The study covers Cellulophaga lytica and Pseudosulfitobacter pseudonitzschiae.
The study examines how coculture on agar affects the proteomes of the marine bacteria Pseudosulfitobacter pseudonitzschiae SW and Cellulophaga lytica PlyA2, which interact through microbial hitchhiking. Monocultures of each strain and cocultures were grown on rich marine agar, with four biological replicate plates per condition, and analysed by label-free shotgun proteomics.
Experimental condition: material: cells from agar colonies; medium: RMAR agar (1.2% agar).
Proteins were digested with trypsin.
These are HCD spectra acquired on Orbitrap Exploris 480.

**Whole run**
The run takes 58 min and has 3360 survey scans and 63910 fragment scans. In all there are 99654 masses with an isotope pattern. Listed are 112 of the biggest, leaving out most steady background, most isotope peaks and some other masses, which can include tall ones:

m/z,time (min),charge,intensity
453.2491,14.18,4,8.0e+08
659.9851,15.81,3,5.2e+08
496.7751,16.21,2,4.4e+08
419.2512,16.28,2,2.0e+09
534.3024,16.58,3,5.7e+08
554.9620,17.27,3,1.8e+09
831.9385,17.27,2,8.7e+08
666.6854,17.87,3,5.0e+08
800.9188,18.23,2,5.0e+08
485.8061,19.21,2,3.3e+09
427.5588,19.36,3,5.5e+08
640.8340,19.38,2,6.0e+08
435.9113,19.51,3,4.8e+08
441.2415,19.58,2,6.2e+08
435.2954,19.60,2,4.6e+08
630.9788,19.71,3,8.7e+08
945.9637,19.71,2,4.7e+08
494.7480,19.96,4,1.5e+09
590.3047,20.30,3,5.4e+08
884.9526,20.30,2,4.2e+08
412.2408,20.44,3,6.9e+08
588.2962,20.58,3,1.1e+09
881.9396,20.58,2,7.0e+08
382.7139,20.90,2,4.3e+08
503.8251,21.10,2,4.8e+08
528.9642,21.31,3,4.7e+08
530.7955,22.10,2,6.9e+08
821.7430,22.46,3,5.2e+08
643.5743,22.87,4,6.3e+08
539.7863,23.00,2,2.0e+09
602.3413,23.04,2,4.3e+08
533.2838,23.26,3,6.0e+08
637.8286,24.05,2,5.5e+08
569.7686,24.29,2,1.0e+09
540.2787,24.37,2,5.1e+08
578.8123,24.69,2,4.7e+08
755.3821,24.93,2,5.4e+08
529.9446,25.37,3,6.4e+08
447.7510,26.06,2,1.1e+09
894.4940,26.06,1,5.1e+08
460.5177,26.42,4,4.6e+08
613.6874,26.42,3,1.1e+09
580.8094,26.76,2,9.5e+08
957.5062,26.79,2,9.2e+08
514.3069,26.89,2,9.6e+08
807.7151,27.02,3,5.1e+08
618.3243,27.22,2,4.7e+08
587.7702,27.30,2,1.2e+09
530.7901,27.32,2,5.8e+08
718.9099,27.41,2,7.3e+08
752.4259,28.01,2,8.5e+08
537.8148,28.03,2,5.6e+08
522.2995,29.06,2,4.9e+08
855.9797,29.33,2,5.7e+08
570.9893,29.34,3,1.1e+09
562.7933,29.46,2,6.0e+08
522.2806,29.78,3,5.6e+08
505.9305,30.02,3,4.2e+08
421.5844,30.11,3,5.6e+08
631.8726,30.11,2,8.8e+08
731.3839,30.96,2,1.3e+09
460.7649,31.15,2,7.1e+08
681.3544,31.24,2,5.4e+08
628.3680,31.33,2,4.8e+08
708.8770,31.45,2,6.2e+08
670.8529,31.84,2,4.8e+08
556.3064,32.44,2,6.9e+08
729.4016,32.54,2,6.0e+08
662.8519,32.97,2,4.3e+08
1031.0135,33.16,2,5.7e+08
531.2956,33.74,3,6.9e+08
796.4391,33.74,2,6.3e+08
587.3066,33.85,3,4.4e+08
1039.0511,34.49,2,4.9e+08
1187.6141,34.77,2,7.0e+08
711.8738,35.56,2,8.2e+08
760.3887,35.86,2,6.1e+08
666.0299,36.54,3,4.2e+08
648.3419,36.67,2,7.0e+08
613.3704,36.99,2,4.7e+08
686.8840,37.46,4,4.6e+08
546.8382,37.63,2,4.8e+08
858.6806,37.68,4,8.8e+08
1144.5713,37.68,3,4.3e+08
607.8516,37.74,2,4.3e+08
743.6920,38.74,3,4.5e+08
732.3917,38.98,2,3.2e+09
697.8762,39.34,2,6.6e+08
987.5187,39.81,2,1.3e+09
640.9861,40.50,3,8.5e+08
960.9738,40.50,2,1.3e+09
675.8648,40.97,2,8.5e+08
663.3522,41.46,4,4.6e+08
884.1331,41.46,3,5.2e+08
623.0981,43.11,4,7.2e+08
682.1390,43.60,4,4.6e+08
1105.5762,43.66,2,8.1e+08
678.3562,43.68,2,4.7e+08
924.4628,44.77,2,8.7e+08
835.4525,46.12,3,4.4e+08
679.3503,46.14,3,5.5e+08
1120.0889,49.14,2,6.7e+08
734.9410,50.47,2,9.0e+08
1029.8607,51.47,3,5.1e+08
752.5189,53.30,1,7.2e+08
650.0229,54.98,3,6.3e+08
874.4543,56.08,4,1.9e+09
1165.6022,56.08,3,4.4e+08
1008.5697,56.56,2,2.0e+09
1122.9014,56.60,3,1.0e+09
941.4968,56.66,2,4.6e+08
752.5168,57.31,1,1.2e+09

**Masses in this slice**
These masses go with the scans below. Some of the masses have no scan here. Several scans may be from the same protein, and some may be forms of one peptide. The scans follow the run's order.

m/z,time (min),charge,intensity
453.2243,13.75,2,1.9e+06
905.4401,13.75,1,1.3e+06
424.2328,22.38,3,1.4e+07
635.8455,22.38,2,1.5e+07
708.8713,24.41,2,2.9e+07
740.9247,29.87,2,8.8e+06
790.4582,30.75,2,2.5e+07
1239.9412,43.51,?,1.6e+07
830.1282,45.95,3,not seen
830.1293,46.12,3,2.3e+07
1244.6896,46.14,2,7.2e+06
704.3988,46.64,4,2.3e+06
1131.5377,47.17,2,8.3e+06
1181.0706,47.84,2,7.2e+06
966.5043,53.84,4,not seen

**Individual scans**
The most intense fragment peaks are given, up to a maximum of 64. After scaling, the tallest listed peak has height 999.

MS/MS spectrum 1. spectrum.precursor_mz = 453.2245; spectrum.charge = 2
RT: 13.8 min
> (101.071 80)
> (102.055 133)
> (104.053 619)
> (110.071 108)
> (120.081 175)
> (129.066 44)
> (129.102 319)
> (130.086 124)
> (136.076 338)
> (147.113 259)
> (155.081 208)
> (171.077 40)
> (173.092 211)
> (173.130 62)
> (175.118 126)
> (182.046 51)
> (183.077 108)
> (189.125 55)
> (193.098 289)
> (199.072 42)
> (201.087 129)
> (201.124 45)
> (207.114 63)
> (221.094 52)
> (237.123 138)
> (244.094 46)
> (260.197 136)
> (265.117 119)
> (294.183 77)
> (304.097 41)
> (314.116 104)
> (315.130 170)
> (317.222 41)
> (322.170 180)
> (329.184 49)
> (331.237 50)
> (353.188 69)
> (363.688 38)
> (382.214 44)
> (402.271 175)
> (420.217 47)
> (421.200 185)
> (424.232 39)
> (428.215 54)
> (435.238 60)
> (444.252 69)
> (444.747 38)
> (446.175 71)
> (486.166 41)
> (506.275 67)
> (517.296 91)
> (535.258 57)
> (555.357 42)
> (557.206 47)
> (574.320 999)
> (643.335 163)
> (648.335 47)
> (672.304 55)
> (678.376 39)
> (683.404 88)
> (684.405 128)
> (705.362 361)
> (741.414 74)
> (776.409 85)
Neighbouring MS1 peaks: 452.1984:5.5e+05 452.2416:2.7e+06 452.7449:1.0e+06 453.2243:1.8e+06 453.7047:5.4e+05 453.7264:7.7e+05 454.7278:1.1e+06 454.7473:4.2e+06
Proposed peptide: EAMGDAAIK (99%)
Source protein: Pyruvate carboxylase (Celly_2420, F0RHH1)
Marked peaks: 574.320 y6+, 104.053 Imm-M, 705.362 y7+, 129.102 y1-H2O+, 147.113 y1+, 173.092 a2+, 402.271 y4+, 315.130 int GDAA, 260.197 y2+, 102.055 a1+, 201.087 b2+, 130.086 y1-NH3+, 183.077 b2-H2O+, 314.116 b3-H2O+, 517.296 y5+, 776.409 y8+, 353.188 y7++, 331.237 y3+, 557.206 b6-H2O+, 244.094 int GDA, 304.097 int MGD, 486.166 b5-H2O+

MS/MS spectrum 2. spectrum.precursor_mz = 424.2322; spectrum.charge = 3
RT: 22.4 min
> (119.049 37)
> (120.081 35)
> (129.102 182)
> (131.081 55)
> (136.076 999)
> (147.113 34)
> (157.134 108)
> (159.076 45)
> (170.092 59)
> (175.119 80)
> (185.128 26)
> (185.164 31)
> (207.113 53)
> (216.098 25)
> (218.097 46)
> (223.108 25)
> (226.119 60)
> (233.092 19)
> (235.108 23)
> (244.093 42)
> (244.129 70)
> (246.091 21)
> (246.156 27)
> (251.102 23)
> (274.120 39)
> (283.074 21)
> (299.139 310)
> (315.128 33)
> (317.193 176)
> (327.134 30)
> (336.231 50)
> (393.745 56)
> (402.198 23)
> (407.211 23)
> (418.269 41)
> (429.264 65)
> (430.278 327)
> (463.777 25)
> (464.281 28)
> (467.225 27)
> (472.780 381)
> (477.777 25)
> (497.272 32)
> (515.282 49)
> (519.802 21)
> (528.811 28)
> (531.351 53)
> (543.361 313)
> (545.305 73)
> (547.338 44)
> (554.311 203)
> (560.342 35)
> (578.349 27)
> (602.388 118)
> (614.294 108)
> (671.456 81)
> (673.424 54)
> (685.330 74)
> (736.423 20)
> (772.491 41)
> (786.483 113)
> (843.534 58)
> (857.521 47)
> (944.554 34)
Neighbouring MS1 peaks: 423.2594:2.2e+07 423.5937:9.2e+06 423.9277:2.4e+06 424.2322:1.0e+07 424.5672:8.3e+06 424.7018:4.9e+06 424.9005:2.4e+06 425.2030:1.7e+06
Proposed peptide: YYSADKLIAAR (99%)
Source protein: Pyruvate carboxylase (Celly_2420, F0RHH1)
Marked peaks: 136.076 Imm-Y, 472.780 y9++, 430.278 y4+, 543.361 y5+, 299.139 a2+, 554.311 y10++, 317.193 y3+, 786.483 y7+, 157.134 int IA-CO, 671.456 y6+, 175.119 y1+, 545.305 y10-H2O++, 244.129 int DK, 429.264 y8++, 393.745 y7++, 131.081 int SA-CO, 336.231 y6++, 857.521 y8+, 159.076 int SA, 944.554 y9+, 327.134 b2+, 464.281 y9-H2O++ 13C, 246.156 y2+, 185.128 int IA, 463.777 y9-H2O++, 223.108 int YS-CO, 251.102 int YS, 402.198 int SADK, 233.092 int YS-H2O

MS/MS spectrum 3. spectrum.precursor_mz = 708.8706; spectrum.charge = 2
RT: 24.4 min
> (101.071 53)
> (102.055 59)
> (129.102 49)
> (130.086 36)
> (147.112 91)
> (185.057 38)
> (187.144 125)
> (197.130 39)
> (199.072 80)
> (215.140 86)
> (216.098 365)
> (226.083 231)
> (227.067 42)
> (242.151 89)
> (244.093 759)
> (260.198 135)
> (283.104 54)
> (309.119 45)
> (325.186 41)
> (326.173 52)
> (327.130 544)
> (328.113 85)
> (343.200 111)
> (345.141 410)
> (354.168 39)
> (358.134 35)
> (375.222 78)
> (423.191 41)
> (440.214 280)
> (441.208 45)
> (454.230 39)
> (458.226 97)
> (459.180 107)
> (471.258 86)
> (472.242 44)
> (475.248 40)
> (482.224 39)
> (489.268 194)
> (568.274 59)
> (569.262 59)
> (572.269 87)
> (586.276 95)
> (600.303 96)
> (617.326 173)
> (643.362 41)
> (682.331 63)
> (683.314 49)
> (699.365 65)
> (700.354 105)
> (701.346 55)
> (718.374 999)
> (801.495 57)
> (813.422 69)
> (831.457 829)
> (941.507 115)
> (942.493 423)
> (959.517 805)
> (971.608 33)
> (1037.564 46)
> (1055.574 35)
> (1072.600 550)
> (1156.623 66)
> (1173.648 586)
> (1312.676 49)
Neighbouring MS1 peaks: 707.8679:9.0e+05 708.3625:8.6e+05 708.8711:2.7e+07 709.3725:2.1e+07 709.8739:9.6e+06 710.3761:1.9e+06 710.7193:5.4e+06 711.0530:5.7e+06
Proposed peptide: NETLQITQNDLK (99%)
Source protein: Pyruvate carboxylase (Celly_2420, F0RHH1)
Marked peaks: 718.374 y6+, 831.457 y7+, 959.517 y8+, 244.093 b2+, 1173.648 y10+, 1072.600 y9+, 327.130 b3-H2O+, 942.493 y8-NH3+, 345.141 b3+, 216.098 a2+, 440.214 b4-H2O+, 226.083 b2-H2O+, 489.268 y4+, 617.326 y5+, 260.198 y2+, 187.144 int TL-CO, 941.507 y8-H2O+, 343.200 int TLQ, 700.354 precursor-NH3++, 458.226 b4+, 600.303 y5-NH3+, 147.112 y1+, 242.151 int LQ, 215.140 int TL, 471.258 y4-H2O+, 328.113 b3-NH3+, 375.222 y3+, 1156.623 y10-NH3+, 699.365 b6+, 569.262 b5-NH3+, 102.055 Imm-E, 568.274 b5-H2O+, 701.346 y6-NH3+, 101.071 Imm-Q, 129.102 y1-H2O+, 472.242 y4-NH3+, 227.067 b2-NH3+, 325.186 int TLQ-H2O, 197.130 int TL-H2O, 130.086 y1-NH3+, 358.134 int QND, 1055.574 y9-NH3+

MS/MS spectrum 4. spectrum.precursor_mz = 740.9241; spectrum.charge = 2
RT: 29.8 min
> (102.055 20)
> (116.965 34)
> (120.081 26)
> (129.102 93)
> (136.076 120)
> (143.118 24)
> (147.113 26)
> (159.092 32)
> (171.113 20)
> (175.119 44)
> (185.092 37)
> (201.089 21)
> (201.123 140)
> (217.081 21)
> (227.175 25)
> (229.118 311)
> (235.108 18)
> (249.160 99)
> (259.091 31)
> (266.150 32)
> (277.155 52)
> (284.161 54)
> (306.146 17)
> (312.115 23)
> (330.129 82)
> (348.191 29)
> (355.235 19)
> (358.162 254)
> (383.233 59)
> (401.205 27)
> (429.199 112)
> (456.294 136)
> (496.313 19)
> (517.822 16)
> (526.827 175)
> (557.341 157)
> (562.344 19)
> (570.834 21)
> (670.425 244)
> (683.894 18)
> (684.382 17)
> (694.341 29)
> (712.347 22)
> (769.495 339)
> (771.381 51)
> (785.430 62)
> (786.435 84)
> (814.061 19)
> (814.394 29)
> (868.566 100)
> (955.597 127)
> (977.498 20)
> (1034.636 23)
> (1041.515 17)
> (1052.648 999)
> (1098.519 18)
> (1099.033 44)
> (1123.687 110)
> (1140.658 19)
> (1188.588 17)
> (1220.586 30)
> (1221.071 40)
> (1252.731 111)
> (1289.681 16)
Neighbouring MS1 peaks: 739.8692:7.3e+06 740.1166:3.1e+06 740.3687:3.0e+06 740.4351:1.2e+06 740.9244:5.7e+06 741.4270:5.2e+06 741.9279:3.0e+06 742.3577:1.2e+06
Proposed peptide: VEEAPSVVLTPAIR (99%)
Source protein: Pyruvate carboxylase (Celly_2420, F0RHH1)
Marked peaks: 1052.648 y10+, 769.495 y7+, 229.118 b2+, 358.162 b3+, 670.425 y6+, 526.827 y10++, 557.341 y5+, 201.123 a2+, 456.294 y4+, 955.597 y9+, 429.199 b4+, 1252.731 y12+, 1123.687 y11+, 868.566 y8+, 330.129 int EEA, 284.161 int PSV, 175.119 y1+, 185.092 int PS, 266.150 int PSV-H2O, 259.091 int EE, 694.341 b7-H2O+, 401.205 a4+, 1034.636 y10-H2O+, 712.347 b7+, 201.089 int EA, 102.055 Imm-E, 496.313 int PSVVL, 562.344 y11++, 517.822 y10-H2O++

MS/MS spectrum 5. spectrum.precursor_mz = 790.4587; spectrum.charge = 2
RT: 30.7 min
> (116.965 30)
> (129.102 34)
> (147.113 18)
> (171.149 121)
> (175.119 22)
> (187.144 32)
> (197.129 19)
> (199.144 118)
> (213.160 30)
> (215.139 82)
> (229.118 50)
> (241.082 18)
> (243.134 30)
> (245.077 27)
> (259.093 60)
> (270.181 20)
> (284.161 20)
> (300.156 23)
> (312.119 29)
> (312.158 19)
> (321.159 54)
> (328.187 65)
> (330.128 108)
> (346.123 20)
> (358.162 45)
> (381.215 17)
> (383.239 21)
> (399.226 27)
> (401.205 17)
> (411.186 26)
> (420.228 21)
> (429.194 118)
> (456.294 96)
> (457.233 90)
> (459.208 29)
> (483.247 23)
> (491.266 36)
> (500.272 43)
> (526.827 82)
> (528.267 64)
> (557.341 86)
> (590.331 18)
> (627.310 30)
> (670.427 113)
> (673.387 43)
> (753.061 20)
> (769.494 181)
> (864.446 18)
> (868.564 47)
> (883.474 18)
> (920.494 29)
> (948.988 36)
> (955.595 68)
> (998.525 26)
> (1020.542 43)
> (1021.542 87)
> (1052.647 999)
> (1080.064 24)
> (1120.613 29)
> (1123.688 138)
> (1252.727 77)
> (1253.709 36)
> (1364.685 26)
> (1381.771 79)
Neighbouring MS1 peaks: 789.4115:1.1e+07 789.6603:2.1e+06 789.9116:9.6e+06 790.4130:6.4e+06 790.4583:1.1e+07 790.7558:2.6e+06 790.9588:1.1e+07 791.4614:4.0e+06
Against scan 4, this peptide measures about 99.07 Da heavier. Shared peaks include that scan's y6+, y7+, y8+, y9+, y10+, y10++, y11+ and y12+. Shifted by that mass: scan 4's b2+ to 328.187 (b3+ here), b3+ to 457.233 (b4+ here), b4+ to 528.267 (b5+ here).
Proposed peptide: VVEEAPSVVLTPAIR (99%)
Source protein: Pyruvate carboxylase (Celly_2420, F0RHH1)
Marked peaks: 1052.647 y10+, 769.494 y7+, 1123.688 y11+, 171.149 a2+, 199.144 b2+, 670.427 y6+, 330.128 int EEA, 456.294 y4+, 457.233 b4+, 557.341 y5+, 215.139 int LT, 526.827 y10++, 1381.771 y13+, 1252.727 y12+, 955.595 y9+, 328.187 b3+, 528.267 b5+, 259.093 int EE, 229.118 int VE, 868.564 y8+, 358.162 int VEE, 500.272 a5+, 187.144 int LT-CO, 213.160 int VL, 312.119 int EEA-H2O, 175.119 y1+, 284.161 int PSV, 197.129 int LT-H2O, 241.082 int EE-H2O

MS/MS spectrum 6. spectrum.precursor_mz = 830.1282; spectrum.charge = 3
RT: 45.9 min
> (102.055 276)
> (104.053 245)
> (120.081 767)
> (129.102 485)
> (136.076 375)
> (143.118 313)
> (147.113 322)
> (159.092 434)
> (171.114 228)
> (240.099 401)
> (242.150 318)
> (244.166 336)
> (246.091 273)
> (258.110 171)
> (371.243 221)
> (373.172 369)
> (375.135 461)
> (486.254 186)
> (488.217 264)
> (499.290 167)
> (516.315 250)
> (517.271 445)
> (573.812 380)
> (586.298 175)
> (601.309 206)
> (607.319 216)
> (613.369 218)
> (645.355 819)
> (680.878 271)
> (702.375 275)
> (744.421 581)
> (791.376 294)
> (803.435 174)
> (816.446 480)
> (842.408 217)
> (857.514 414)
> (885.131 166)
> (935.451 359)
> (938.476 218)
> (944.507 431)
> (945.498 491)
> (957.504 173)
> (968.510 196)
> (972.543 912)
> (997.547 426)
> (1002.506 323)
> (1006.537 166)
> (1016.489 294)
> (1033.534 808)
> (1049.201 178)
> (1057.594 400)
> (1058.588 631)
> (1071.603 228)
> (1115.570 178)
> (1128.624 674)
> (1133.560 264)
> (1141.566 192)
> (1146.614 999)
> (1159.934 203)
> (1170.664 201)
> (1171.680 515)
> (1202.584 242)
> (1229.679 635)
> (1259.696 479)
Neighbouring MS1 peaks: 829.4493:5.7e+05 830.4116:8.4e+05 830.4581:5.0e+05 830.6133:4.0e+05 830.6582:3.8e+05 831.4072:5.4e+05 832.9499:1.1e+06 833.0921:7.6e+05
Proposed peptide: LQVEHPVTELITGVDLVEQQIK (99%)
Source protein: Pyruvate carboxylase (Celly_2420, F0RHH1)
Marked peaks: 1146.614 b10+, 972.543 y8+, 645.355 y5+, 1033.534 b9+, 1128.624 y10+, 1229.679 y11+, 744.421 y6+, 129.102 y1-H2O+, 816.446 b15++, 1259.696 b11+, 517.271 b9++, 857.514 y7+, 240.099 int EQ-H2O, 573.812 b10++, 373.172 int TGVD, 147.113 y1+, 242.150 b2+, 1016.489 b9-NH3+, 102.055 Imm-E, 680.878 b12++, 516.315 y4+, 1071.603 y9+, 607.319 b5+, 803.435 b7+, 258.110 int EQ, 499.290 y4-NH3+

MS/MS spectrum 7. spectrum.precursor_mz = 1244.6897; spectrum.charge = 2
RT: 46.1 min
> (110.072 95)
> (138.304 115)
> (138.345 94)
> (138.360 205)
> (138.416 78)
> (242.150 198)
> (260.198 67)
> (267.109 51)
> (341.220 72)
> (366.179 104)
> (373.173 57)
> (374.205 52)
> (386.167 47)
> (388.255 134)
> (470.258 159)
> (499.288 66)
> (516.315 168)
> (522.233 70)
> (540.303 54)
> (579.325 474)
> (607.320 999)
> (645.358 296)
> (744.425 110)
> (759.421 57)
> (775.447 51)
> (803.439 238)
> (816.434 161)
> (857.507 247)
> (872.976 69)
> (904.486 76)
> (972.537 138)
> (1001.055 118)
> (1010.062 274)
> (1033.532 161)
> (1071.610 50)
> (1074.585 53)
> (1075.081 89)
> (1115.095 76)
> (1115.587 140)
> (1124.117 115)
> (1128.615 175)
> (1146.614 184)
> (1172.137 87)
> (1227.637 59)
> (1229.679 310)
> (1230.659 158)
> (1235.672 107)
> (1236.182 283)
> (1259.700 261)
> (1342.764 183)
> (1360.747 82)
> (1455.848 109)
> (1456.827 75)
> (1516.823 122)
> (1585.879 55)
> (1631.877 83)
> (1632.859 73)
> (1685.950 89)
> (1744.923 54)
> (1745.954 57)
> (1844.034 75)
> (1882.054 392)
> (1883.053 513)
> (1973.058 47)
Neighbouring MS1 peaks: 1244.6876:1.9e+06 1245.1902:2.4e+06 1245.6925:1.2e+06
Same neutral mass as scan 6, at another charge and at about the same time. Recurring here: scan 6's y4+, y5+, y6+, y7+, y8+, y9+, y10+ and y11+.
Proposed peptide: LQVEHPVTELITGVDLVEQQIK (99%)
Source protein: Pyruvate carboxylase (Celly_2420, F0RHH1)
Marked peaks: 607.320 b5+, 1883.053 y17+ 13C, 579.325 a5+, 1882.054 y17+, 1229.679 y11+, 645.358 y5+, 1236.182 precursor-NH3++, 1010.062 y18++, 1259.700 b11+, 857.507 y7+, 803.439 b7+, 242.150 b2+, 1146.614 b10+, 1342.764 y12+, 1128.615 y10+, 516.315 y4+, 1033.532 b9+, 816.434 b15++, 470.258 b4+, 1115.587 y20-NH3++, 972.537 y8+, 388.255 y3+, 1516.823 b14+, 1001.055 y18-H2O++, 1124.117 y20++, 744.425 y6+, 1455.848 y13+, 1235.672 precursor-H2O++, 366.179 int VEH, 110.072 Imm-H, 1075.081 y19++ 13C, 1685.950 y15+, 1631.877 b15+, 1360.747 b12+, 1115.095 b20++, 904.486 b8+, 1844.034 b17+, 341.220 b3+, 872.976 b16++, 260.198 y2+, 499.288 y4-NH3+, 373.173 int TGVD, 1744.923 b16+, 540.303 int PVTEL, 1074.585 y19++, 267.109 int EH, 775.447 a7+, 1071.610 y9+, 386.167 int EQQ, 1973.058 b18+

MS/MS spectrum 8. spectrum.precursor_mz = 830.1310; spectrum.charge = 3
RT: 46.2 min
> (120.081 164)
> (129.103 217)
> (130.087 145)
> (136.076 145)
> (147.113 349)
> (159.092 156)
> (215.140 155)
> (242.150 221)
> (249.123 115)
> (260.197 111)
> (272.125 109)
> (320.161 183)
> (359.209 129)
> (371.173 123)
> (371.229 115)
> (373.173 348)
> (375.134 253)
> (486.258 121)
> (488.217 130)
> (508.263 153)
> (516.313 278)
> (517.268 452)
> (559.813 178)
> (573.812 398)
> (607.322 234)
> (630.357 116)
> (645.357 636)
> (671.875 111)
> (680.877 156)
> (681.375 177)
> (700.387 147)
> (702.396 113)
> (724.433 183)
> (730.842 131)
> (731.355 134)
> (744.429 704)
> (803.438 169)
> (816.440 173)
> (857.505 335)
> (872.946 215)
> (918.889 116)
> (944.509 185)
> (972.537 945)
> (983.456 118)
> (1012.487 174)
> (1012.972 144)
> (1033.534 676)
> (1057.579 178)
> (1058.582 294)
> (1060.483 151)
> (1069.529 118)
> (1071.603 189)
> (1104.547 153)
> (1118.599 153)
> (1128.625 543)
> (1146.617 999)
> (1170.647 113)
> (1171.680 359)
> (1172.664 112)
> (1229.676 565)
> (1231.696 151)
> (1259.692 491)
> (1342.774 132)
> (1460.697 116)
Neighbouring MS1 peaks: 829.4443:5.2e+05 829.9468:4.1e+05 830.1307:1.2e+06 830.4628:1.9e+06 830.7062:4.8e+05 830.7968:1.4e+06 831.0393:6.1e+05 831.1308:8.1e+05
Same neutral mass as scan 7, at another charge and at about the same time. Recurring here: that scan's y5+, y6+, y7+, y8+, y9+, y10+, y11+ and y12+.
Proposed peptide: LQVEHPVTELITGVDLVEQQIK (99%)
Source protein: Pyruvate carboxylase (Celly_2420, F0RHH1)
Marked peaks: 1146.617 b10+, 972.537 y8+, 744.429 y6+, 1033.534 b9+, 645.357 y5+, 1229.676 y11+, 1128.625 y10+, 1259.692 b11+, 517.268 b9++, 573.812 b10++, 147.113 y1+, 373.173 int TGVD, 857.505 y7+, 516.313 y4+, 607.322 b5+, 242.150 b2+, 129.103 y1-H2O+, 1071.603 y9+, 681.375 b12++ 13C, 816.440 b15++, 803.438 b7+, 680.877 b12++, 215.140 int IT, 508.263 b9-H2O++, 700.387 b13-H2O++, 130.087 y1-NH3+, 1342.774 y12+, 630.357 b11++, 371.229 y3-NH3+, 671.875 y12++, 260.197 y2+, 272.125 int GVD

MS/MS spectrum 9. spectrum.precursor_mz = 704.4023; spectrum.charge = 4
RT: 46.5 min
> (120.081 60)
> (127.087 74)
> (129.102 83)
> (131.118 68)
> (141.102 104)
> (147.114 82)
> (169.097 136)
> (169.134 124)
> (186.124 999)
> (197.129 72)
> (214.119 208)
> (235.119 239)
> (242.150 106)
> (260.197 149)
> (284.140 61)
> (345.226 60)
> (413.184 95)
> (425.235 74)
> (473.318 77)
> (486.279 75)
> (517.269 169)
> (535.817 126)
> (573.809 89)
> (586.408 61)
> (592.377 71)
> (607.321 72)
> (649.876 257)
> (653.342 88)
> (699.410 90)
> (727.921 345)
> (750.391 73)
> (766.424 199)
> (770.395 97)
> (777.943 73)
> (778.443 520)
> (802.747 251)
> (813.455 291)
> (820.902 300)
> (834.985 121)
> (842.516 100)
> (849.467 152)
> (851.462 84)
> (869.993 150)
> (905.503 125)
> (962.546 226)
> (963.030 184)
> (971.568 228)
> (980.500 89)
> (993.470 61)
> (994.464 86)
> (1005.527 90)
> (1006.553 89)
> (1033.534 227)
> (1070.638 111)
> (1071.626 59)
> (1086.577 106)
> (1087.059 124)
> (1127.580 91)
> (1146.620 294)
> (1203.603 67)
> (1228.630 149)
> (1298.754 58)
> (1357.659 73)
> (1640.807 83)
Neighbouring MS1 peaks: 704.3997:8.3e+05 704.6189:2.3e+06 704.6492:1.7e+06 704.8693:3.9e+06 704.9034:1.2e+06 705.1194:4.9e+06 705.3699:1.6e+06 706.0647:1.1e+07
Against scan 8, the neutral mass is about 326.21 Da heavier. Shared peaks include that scan's b2+, b5+, b9+, b9++, b10+ and b10++. Shifted by that mass: scan 8's y1+ to 473.318 (y4+ here), y2+ to 586.408 (y5+ here), y4+ to 842.516 (y7+ here), y5+ to 971.568 (y8+ here), y6+ to 1070.638 (y9+ here).
Proposed peptide: LQVEHPVTELITGVDLVEQQIKVAR (99%)
Source protein: Pyruvate carboxylase (Celly_2420, F0RHH1)
Marked peaks: 778.443 y14++, 727.921 y13++, 1146.620 b10+, 649.876 y11++, 971.568 y8+, 1033.534 b9+, 517.269 b9++, 535.817 y9++, 834.985 y15++, 1070.638 y9+, 242.150 b2+, 842.516 y7+, 699.410 y12++, 573.809 b10++, 473.318 y4+, 486.279 y8++, 607.321 b5+, 586.408 y5+, 345.226 y3+, 1298.754 y11+
Probable second peptide in the scan: NVPVPHYGVVLPWETFENFSKDLK, 4+, precursor 704.62. Ions: 147.114 y1+, 214.119 b2+, 260.197 y2+, 851.462 y7+, 980.500 y8+, 1127.580 y9+, 1228.630 y10+, 1357.659 y11+, 1640.807 y13+

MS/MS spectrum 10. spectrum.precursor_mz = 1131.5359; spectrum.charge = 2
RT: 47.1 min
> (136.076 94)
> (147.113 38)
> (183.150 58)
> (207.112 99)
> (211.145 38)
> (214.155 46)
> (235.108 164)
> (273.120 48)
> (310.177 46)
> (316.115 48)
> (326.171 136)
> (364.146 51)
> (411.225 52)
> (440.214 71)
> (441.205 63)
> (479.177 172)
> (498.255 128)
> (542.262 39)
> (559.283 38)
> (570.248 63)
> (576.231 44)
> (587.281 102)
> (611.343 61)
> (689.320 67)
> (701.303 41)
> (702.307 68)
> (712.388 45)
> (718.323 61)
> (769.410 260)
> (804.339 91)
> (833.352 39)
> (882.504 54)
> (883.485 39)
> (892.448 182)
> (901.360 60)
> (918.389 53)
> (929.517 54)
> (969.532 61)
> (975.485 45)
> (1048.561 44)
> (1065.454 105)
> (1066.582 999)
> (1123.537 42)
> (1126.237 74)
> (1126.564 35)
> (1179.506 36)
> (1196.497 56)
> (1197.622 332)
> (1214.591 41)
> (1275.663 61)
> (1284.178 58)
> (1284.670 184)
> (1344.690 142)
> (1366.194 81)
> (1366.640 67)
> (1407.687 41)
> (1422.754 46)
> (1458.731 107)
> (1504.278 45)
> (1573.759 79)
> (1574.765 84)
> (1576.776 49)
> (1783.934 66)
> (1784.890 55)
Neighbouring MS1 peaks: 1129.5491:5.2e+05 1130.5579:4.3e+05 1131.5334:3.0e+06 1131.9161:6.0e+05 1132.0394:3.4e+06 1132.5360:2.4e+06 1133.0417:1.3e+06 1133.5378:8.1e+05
Proposed peptide: YAEDPLDNFMPSIGTLSTYK (99%)
Source protein: Pyruvate carboxylase (Celly_2420, F0RHH1)
Marked peaks: 1066.582 y10+, 1197.622 y11+, 769.410 y7+, 892.448 y16++, 479.177 b4+, 235.108 b2+, 1344.690 y12+, 326.171 int DPL, 498.255 y4+, 1458.731 y13+, 1065.454 b9+, 587.281 int PLDNF, 207.112 a2+, 136.076 Imm-Y, 804.339 b7+, 1574.765 y14+ 13C, 1573.759 y14+, 440.214 int PLDN, 689.320 b6+, 611.343 y5+, 969.532 y9+, 718.323 int PLDNFM, 901.360 b8-NH3+, 183.150 int PL-CO, 1196.497 b10+, 918.389 b8+, 411.225 y3+, 316.115 int AED, 310.177 y2+, 712.388 y6+, 1048.561 y10-H2O+, 576.231 b5+, 211.145 int PL, 147.113 y1+

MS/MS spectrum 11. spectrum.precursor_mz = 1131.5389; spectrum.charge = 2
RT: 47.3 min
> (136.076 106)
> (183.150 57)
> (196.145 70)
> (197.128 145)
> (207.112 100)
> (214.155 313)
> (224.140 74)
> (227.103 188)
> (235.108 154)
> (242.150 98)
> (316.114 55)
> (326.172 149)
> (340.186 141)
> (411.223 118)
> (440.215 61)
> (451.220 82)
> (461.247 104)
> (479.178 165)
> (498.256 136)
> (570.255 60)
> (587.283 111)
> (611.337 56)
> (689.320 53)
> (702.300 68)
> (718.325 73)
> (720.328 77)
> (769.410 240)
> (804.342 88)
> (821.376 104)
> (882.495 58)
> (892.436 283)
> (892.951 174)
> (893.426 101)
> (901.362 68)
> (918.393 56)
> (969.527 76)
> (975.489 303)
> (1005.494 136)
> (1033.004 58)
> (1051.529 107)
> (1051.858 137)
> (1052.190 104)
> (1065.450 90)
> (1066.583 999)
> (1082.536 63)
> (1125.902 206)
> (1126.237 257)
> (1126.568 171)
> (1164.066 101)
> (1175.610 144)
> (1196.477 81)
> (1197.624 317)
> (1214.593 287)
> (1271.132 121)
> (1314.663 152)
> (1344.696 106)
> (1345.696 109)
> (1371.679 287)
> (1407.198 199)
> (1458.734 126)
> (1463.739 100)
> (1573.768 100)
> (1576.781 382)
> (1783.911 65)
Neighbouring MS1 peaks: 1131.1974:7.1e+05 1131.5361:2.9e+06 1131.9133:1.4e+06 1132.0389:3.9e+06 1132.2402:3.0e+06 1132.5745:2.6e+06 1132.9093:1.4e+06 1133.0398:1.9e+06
Same precursor as scan 10 and at about the same time. The peaks in common include scan 10's y7+, y9+, y10+, y11+, y12+, y13+, y14+ and y16++.
Proposed peptide: YAEDPLDNFMPSIGTLSTYK (99%)
Source protein: Pyruvate carboxylase (Celly_2420, F0RHH1)
Marked peaks: 1066.583 y10+, 1197.624 y11+, 892.436 y16++, 769.410 y7+, 479.178 b4+, 235.108 b2+, 326.172 int DPL, 498.256 y4+, 1005.494 y18-H2O++, 1458.734 y13+, 411.223 y3+, 587.283 int PLDNF, 1345.696 y12+ 13C, 136.076 Imm-Y, 1344.696 y12+, 1573.768 y14+, 207.112 a2+, 1065.450 b9+, 804.342 b7+, 1196.477 b10+, 969.527 y9+, 718.325 int PLDNFM, 901.362 b8-NH3+, 1783.911 y16+, 440.215 int PLDN, 882.495 y8+, 611.337 y5+, 918.393 b8+, 316.114 int AED, 689.320 b6+

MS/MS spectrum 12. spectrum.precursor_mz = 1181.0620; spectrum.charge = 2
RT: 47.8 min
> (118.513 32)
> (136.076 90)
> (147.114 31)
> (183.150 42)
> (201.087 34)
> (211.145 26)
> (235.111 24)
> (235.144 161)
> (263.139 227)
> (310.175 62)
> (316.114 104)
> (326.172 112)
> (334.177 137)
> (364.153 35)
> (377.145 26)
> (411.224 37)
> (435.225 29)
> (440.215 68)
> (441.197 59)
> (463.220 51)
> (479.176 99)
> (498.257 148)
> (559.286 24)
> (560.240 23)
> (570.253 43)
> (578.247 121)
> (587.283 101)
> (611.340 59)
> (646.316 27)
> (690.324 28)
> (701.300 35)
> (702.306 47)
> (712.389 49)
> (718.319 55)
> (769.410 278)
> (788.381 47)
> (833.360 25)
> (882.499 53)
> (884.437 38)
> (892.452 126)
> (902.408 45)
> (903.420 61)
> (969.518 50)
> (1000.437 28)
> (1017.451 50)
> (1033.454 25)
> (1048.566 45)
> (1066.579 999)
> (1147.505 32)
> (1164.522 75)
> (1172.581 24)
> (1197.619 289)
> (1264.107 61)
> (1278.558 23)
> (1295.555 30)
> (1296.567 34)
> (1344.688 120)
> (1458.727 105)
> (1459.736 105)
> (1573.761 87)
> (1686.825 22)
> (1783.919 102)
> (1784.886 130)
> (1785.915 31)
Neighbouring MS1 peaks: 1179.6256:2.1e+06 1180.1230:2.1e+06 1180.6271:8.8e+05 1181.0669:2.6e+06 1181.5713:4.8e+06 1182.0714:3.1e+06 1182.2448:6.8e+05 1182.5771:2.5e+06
Against scan 11, the neutral mass is about 99.05 Da heavier. Shared peaks include scan 11's y8+, y9+, y10+, y11+, y12+, y13+, y14+ and y16++. Moved by the same mass: that scan's b6+ to 788.381 (b7+ here), b8+ to 1017.451 (b9+ here), b9+ to 1164.522 (b10+ here).
Proposed peptide: VYAEDPLDNFMPSIGTLSTYK (90%)
Source protein: Pyruvate carboxylase (Celly_2420, F0RHH1)
Marked peaks: 1066.579 y10+, 1197.619 y11+, 769.410 y7+, 263.139 b2+, 235.144 a2+, 498.257 y4+, 334.177 b3+, 892.452 y16++, 578.247 b5+, 1344.688 y12+, 326.172 int DPL, 1459.736 y13+ 13C, 1458.727 y13+, 316.114 int AED, 587.283 int PLDNF, 479.176 int YAED, 136.076 Imm-Y, 1573.761 y14+, 1164.522 b10+, 440.215 int PLDN, 310.175 y2+, 903.420 b8+, 611.340 y5+, 441.197 int DPLD, 718.319 int PLDNFM, 882.499 y8+, 463.220 b4+, 969.518 y9+, 1017.451 b9+, 712.389 y6+, 788.381 b7+, 1048.566 y10-H2O+, 183.150 int PL-CO, 411.224 y3+, 364.153 int YAE, 201.087 int AE, 1296.567 b11+ 13C, 1147.505 b10-NH3+, 147.114 y1+, 1295.555 b11+, 435.225 a4+, 1000.437 b9-NH3+, 211.145 int PL, 377.145 int DNF, 560.240 b5-H2O+

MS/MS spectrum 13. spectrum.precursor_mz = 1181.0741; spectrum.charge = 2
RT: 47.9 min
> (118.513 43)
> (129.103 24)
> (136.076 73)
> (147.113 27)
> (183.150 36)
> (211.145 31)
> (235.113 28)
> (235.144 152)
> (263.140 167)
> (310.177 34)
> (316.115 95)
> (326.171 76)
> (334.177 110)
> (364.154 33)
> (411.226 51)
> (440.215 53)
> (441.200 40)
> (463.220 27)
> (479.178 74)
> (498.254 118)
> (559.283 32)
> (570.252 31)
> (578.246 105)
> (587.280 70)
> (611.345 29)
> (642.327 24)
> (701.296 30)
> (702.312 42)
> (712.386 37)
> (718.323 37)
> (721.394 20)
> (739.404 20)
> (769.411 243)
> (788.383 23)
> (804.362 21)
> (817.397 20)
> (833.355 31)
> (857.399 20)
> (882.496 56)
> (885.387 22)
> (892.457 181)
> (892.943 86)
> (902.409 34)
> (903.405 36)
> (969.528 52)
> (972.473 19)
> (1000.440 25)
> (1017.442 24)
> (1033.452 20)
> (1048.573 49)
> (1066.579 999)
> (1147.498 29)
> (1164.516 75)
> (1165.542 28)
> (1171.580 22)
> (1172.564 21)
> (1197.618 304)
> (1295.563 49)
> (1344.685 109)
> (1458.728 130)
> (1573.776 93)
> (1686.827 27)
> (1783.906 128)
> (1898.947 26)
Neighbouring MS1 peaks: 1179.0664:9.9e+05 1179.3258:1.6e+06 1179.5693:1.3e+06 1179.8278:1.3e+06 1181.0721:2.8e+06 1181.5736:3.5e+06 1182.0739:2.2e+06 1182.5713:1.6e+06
Same precursor as scan 12 and at about the same time. Recurring here: that scan's y8+, y9+, y10+, y11+, y12+, y13+, y14+ and y16++.
Proposed peptide: VYAEDPLDNFMPSIGTLSTYK (99%)
Source protein: Pyruvate carboxylase (Celly_2420, F0RHH1)
Marked peaks: 1066.579 y10+, 1197.618 y11+, 769.411 y7+, 892.457 y16++, 263.140 b2+, 235.144 a2+, 1458.728 y13+, 1783.906 y16+, 498.254 y4+, 334.177 b3+, 1344.685 y12+, 578.246 b5+, 316.115 int AED, 1573.776 y14+, 326.171 int DPL, 1164.516 b10+, 479.178 int YAED, 136.076 Imm-Y, 587.280 int PLDNF, 882.496 y8+, 440.215 int PLDN, 969.528 y9+, 411.226 y3+, 1295.563 b11+, 1048.573 y10-H2O+, 441.200 int DPLD, 712.386 y6+, 718.323 int PLDNFM, 183.150 int PL-CO, 903.405 b8+, 310.177 y2+, 364.154 int YAE, 211.145 int PL, 1147.498 b10-NH3+, 611.345 y5+, 1686.827 y15+, 463.220 b4+, 147.113 y1+, 1898.947 y17+, 1000.440 b9-NH3+, 129.103 y1-H2O+, 1017.442 b9+, 788.383 b7+, 885.387 b8-H2O+, 1172.564 precursor-NH3++

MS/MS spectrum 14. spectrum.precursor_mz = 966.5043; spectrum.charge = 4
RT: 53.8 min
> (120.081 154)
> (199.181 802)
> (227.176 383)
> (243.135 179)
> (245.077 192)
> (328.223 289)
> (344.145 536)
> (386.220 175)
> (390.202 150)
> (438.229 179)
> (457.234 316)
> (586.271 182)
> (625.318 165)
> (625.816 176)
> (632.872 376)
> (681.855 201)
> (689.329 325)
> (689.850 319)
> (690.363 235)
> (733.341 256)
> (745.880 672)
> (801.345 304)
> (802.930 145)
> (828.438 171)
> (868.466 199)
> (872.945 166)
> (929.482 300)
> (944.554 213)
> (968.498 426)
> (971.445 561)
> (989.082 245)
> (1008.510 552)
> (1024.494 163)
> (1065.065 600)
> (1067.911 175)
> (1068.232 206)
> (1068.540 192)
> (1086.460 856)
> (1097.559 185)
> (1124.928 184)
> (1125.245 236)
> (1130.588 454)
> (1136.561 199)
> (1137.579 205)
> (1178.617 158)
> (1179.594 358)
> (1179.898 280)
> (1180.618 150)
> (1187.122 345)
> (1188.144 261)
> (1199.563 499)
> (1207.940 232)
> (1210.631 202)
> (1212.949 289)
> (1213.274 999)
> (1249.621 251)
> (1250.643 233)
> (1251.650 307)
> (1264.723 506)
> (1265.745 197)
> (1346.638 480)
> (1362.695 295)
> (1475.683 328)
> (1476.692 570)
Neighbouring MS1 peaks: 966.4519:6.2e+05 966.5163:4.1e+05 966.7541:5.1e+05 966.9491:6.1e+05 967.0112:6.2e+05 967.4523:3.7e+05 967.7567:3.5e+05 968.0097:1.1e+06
Proposed peptide: LITYGDTREEAIQLMLSAIENYKIEGASTTLSFGK (90%)
Source protein: Pyruvate carboxylase (Celly_2420, F0RHH1)
Marked peaks: 1213.274 y33+++ 13C, 199.181 a2+, 745.880 b13++, 1065.065 y20++, 1008.510 y19++, 1130.588 y21++, 968.498 y10+, 227.176 b2+, 1187.122 y22++, 929.482 y17++, 1362.695 b12+, 1212.949 y33+++, 328.223 b3+, 1249.621 b11+, 1250.643 y34+++, 1210.631 y12+, 681.855 b12++, 1097.559 y11+, 438.229 y4+, 625.816 b11++ 13C, 872.945 y16++, 625.318 b11++, 1178.617 y22-NH3++, 120.081 Imm-F
Probable second peptide in the scan: EDVLEFIDGINDDFYK, 2+, precursor 966.46. Ions: 245.077 b2+, 344.145 b3+, 457.234 b4+, 586.271 b5+, 733.341 b6+, 801.345 y6+, 971.445 y8+, 1199.563 y10+, 1346.638 y11+, 1475.683 y12+

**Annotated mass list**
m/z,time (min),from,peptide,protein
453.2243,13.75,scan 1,EAMGDAAIK,Pyruvate carboxylase (F0RHH1)
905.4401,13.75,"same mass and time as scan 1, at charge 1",EAMGDAAIK,Pyruvate carboxylase (F0RHH1)
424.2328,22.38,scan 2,YYSADKLIAAR,Pyruvate carboxylase (F0RHH1)
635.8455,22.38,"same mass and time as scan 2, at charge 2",YYSADKLIAAR,Pyruvate carboxylase (F0RHH1)
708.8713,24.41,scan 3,NETLQITQNDLK,Pyruvate carboxylase (F0RHH1)
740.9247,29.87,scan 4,VEEAPSVVLTPAIR,Pyruvate carboxylase (F0RHH1)
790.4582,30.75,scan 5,VVEEAPSVVLTPAIR,Pyruvate carboxylase (F0RHH1)
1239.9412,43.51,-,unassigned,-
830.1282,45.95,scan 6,LQVEHPVTELITGVDLVEQQIK,Pyruvate carboxylase (F0RHH1)
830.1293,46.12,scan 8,LQVEHPVTELITGVDLVEQQIK,Pyruvate carboxylase (F0RHH1)
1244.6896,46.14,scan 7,LQVEHPVTELITGVDLVEQQIK,Pyruvate carboxylase (F0RHH1)
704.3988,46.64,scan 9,LQVEHPVTELITGVDLVEQQIKVAR,Pyruvate carboxylase (F0RHH1)
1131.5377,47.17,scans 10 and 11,YAEDPLDNFMPSIGTLSTYK,Pyruvate carboxylase (F0RHH1)
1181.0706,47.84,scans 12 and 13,VYAEDPLDNFMPSIGTLSTYK,Pyruvate carboxylase (F0RHH1)
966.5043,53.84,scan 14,LITYGDTREEAIQLMLSAIENYKIEGASTTLSFGK,Pyruvate carboxylase (F0RHH1)

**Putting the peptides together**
- Scans 1, 2, 3, 4, 5, 6, 7, 8, 9, 10, 11, 12, 13 and 14: 10 peptides of Pyruvate carboxylase (Celly_2420, F0RHH1). These scans cover residues 237-260, 292-328, 338-358, 388-422 and 443-453 of its 492 residues.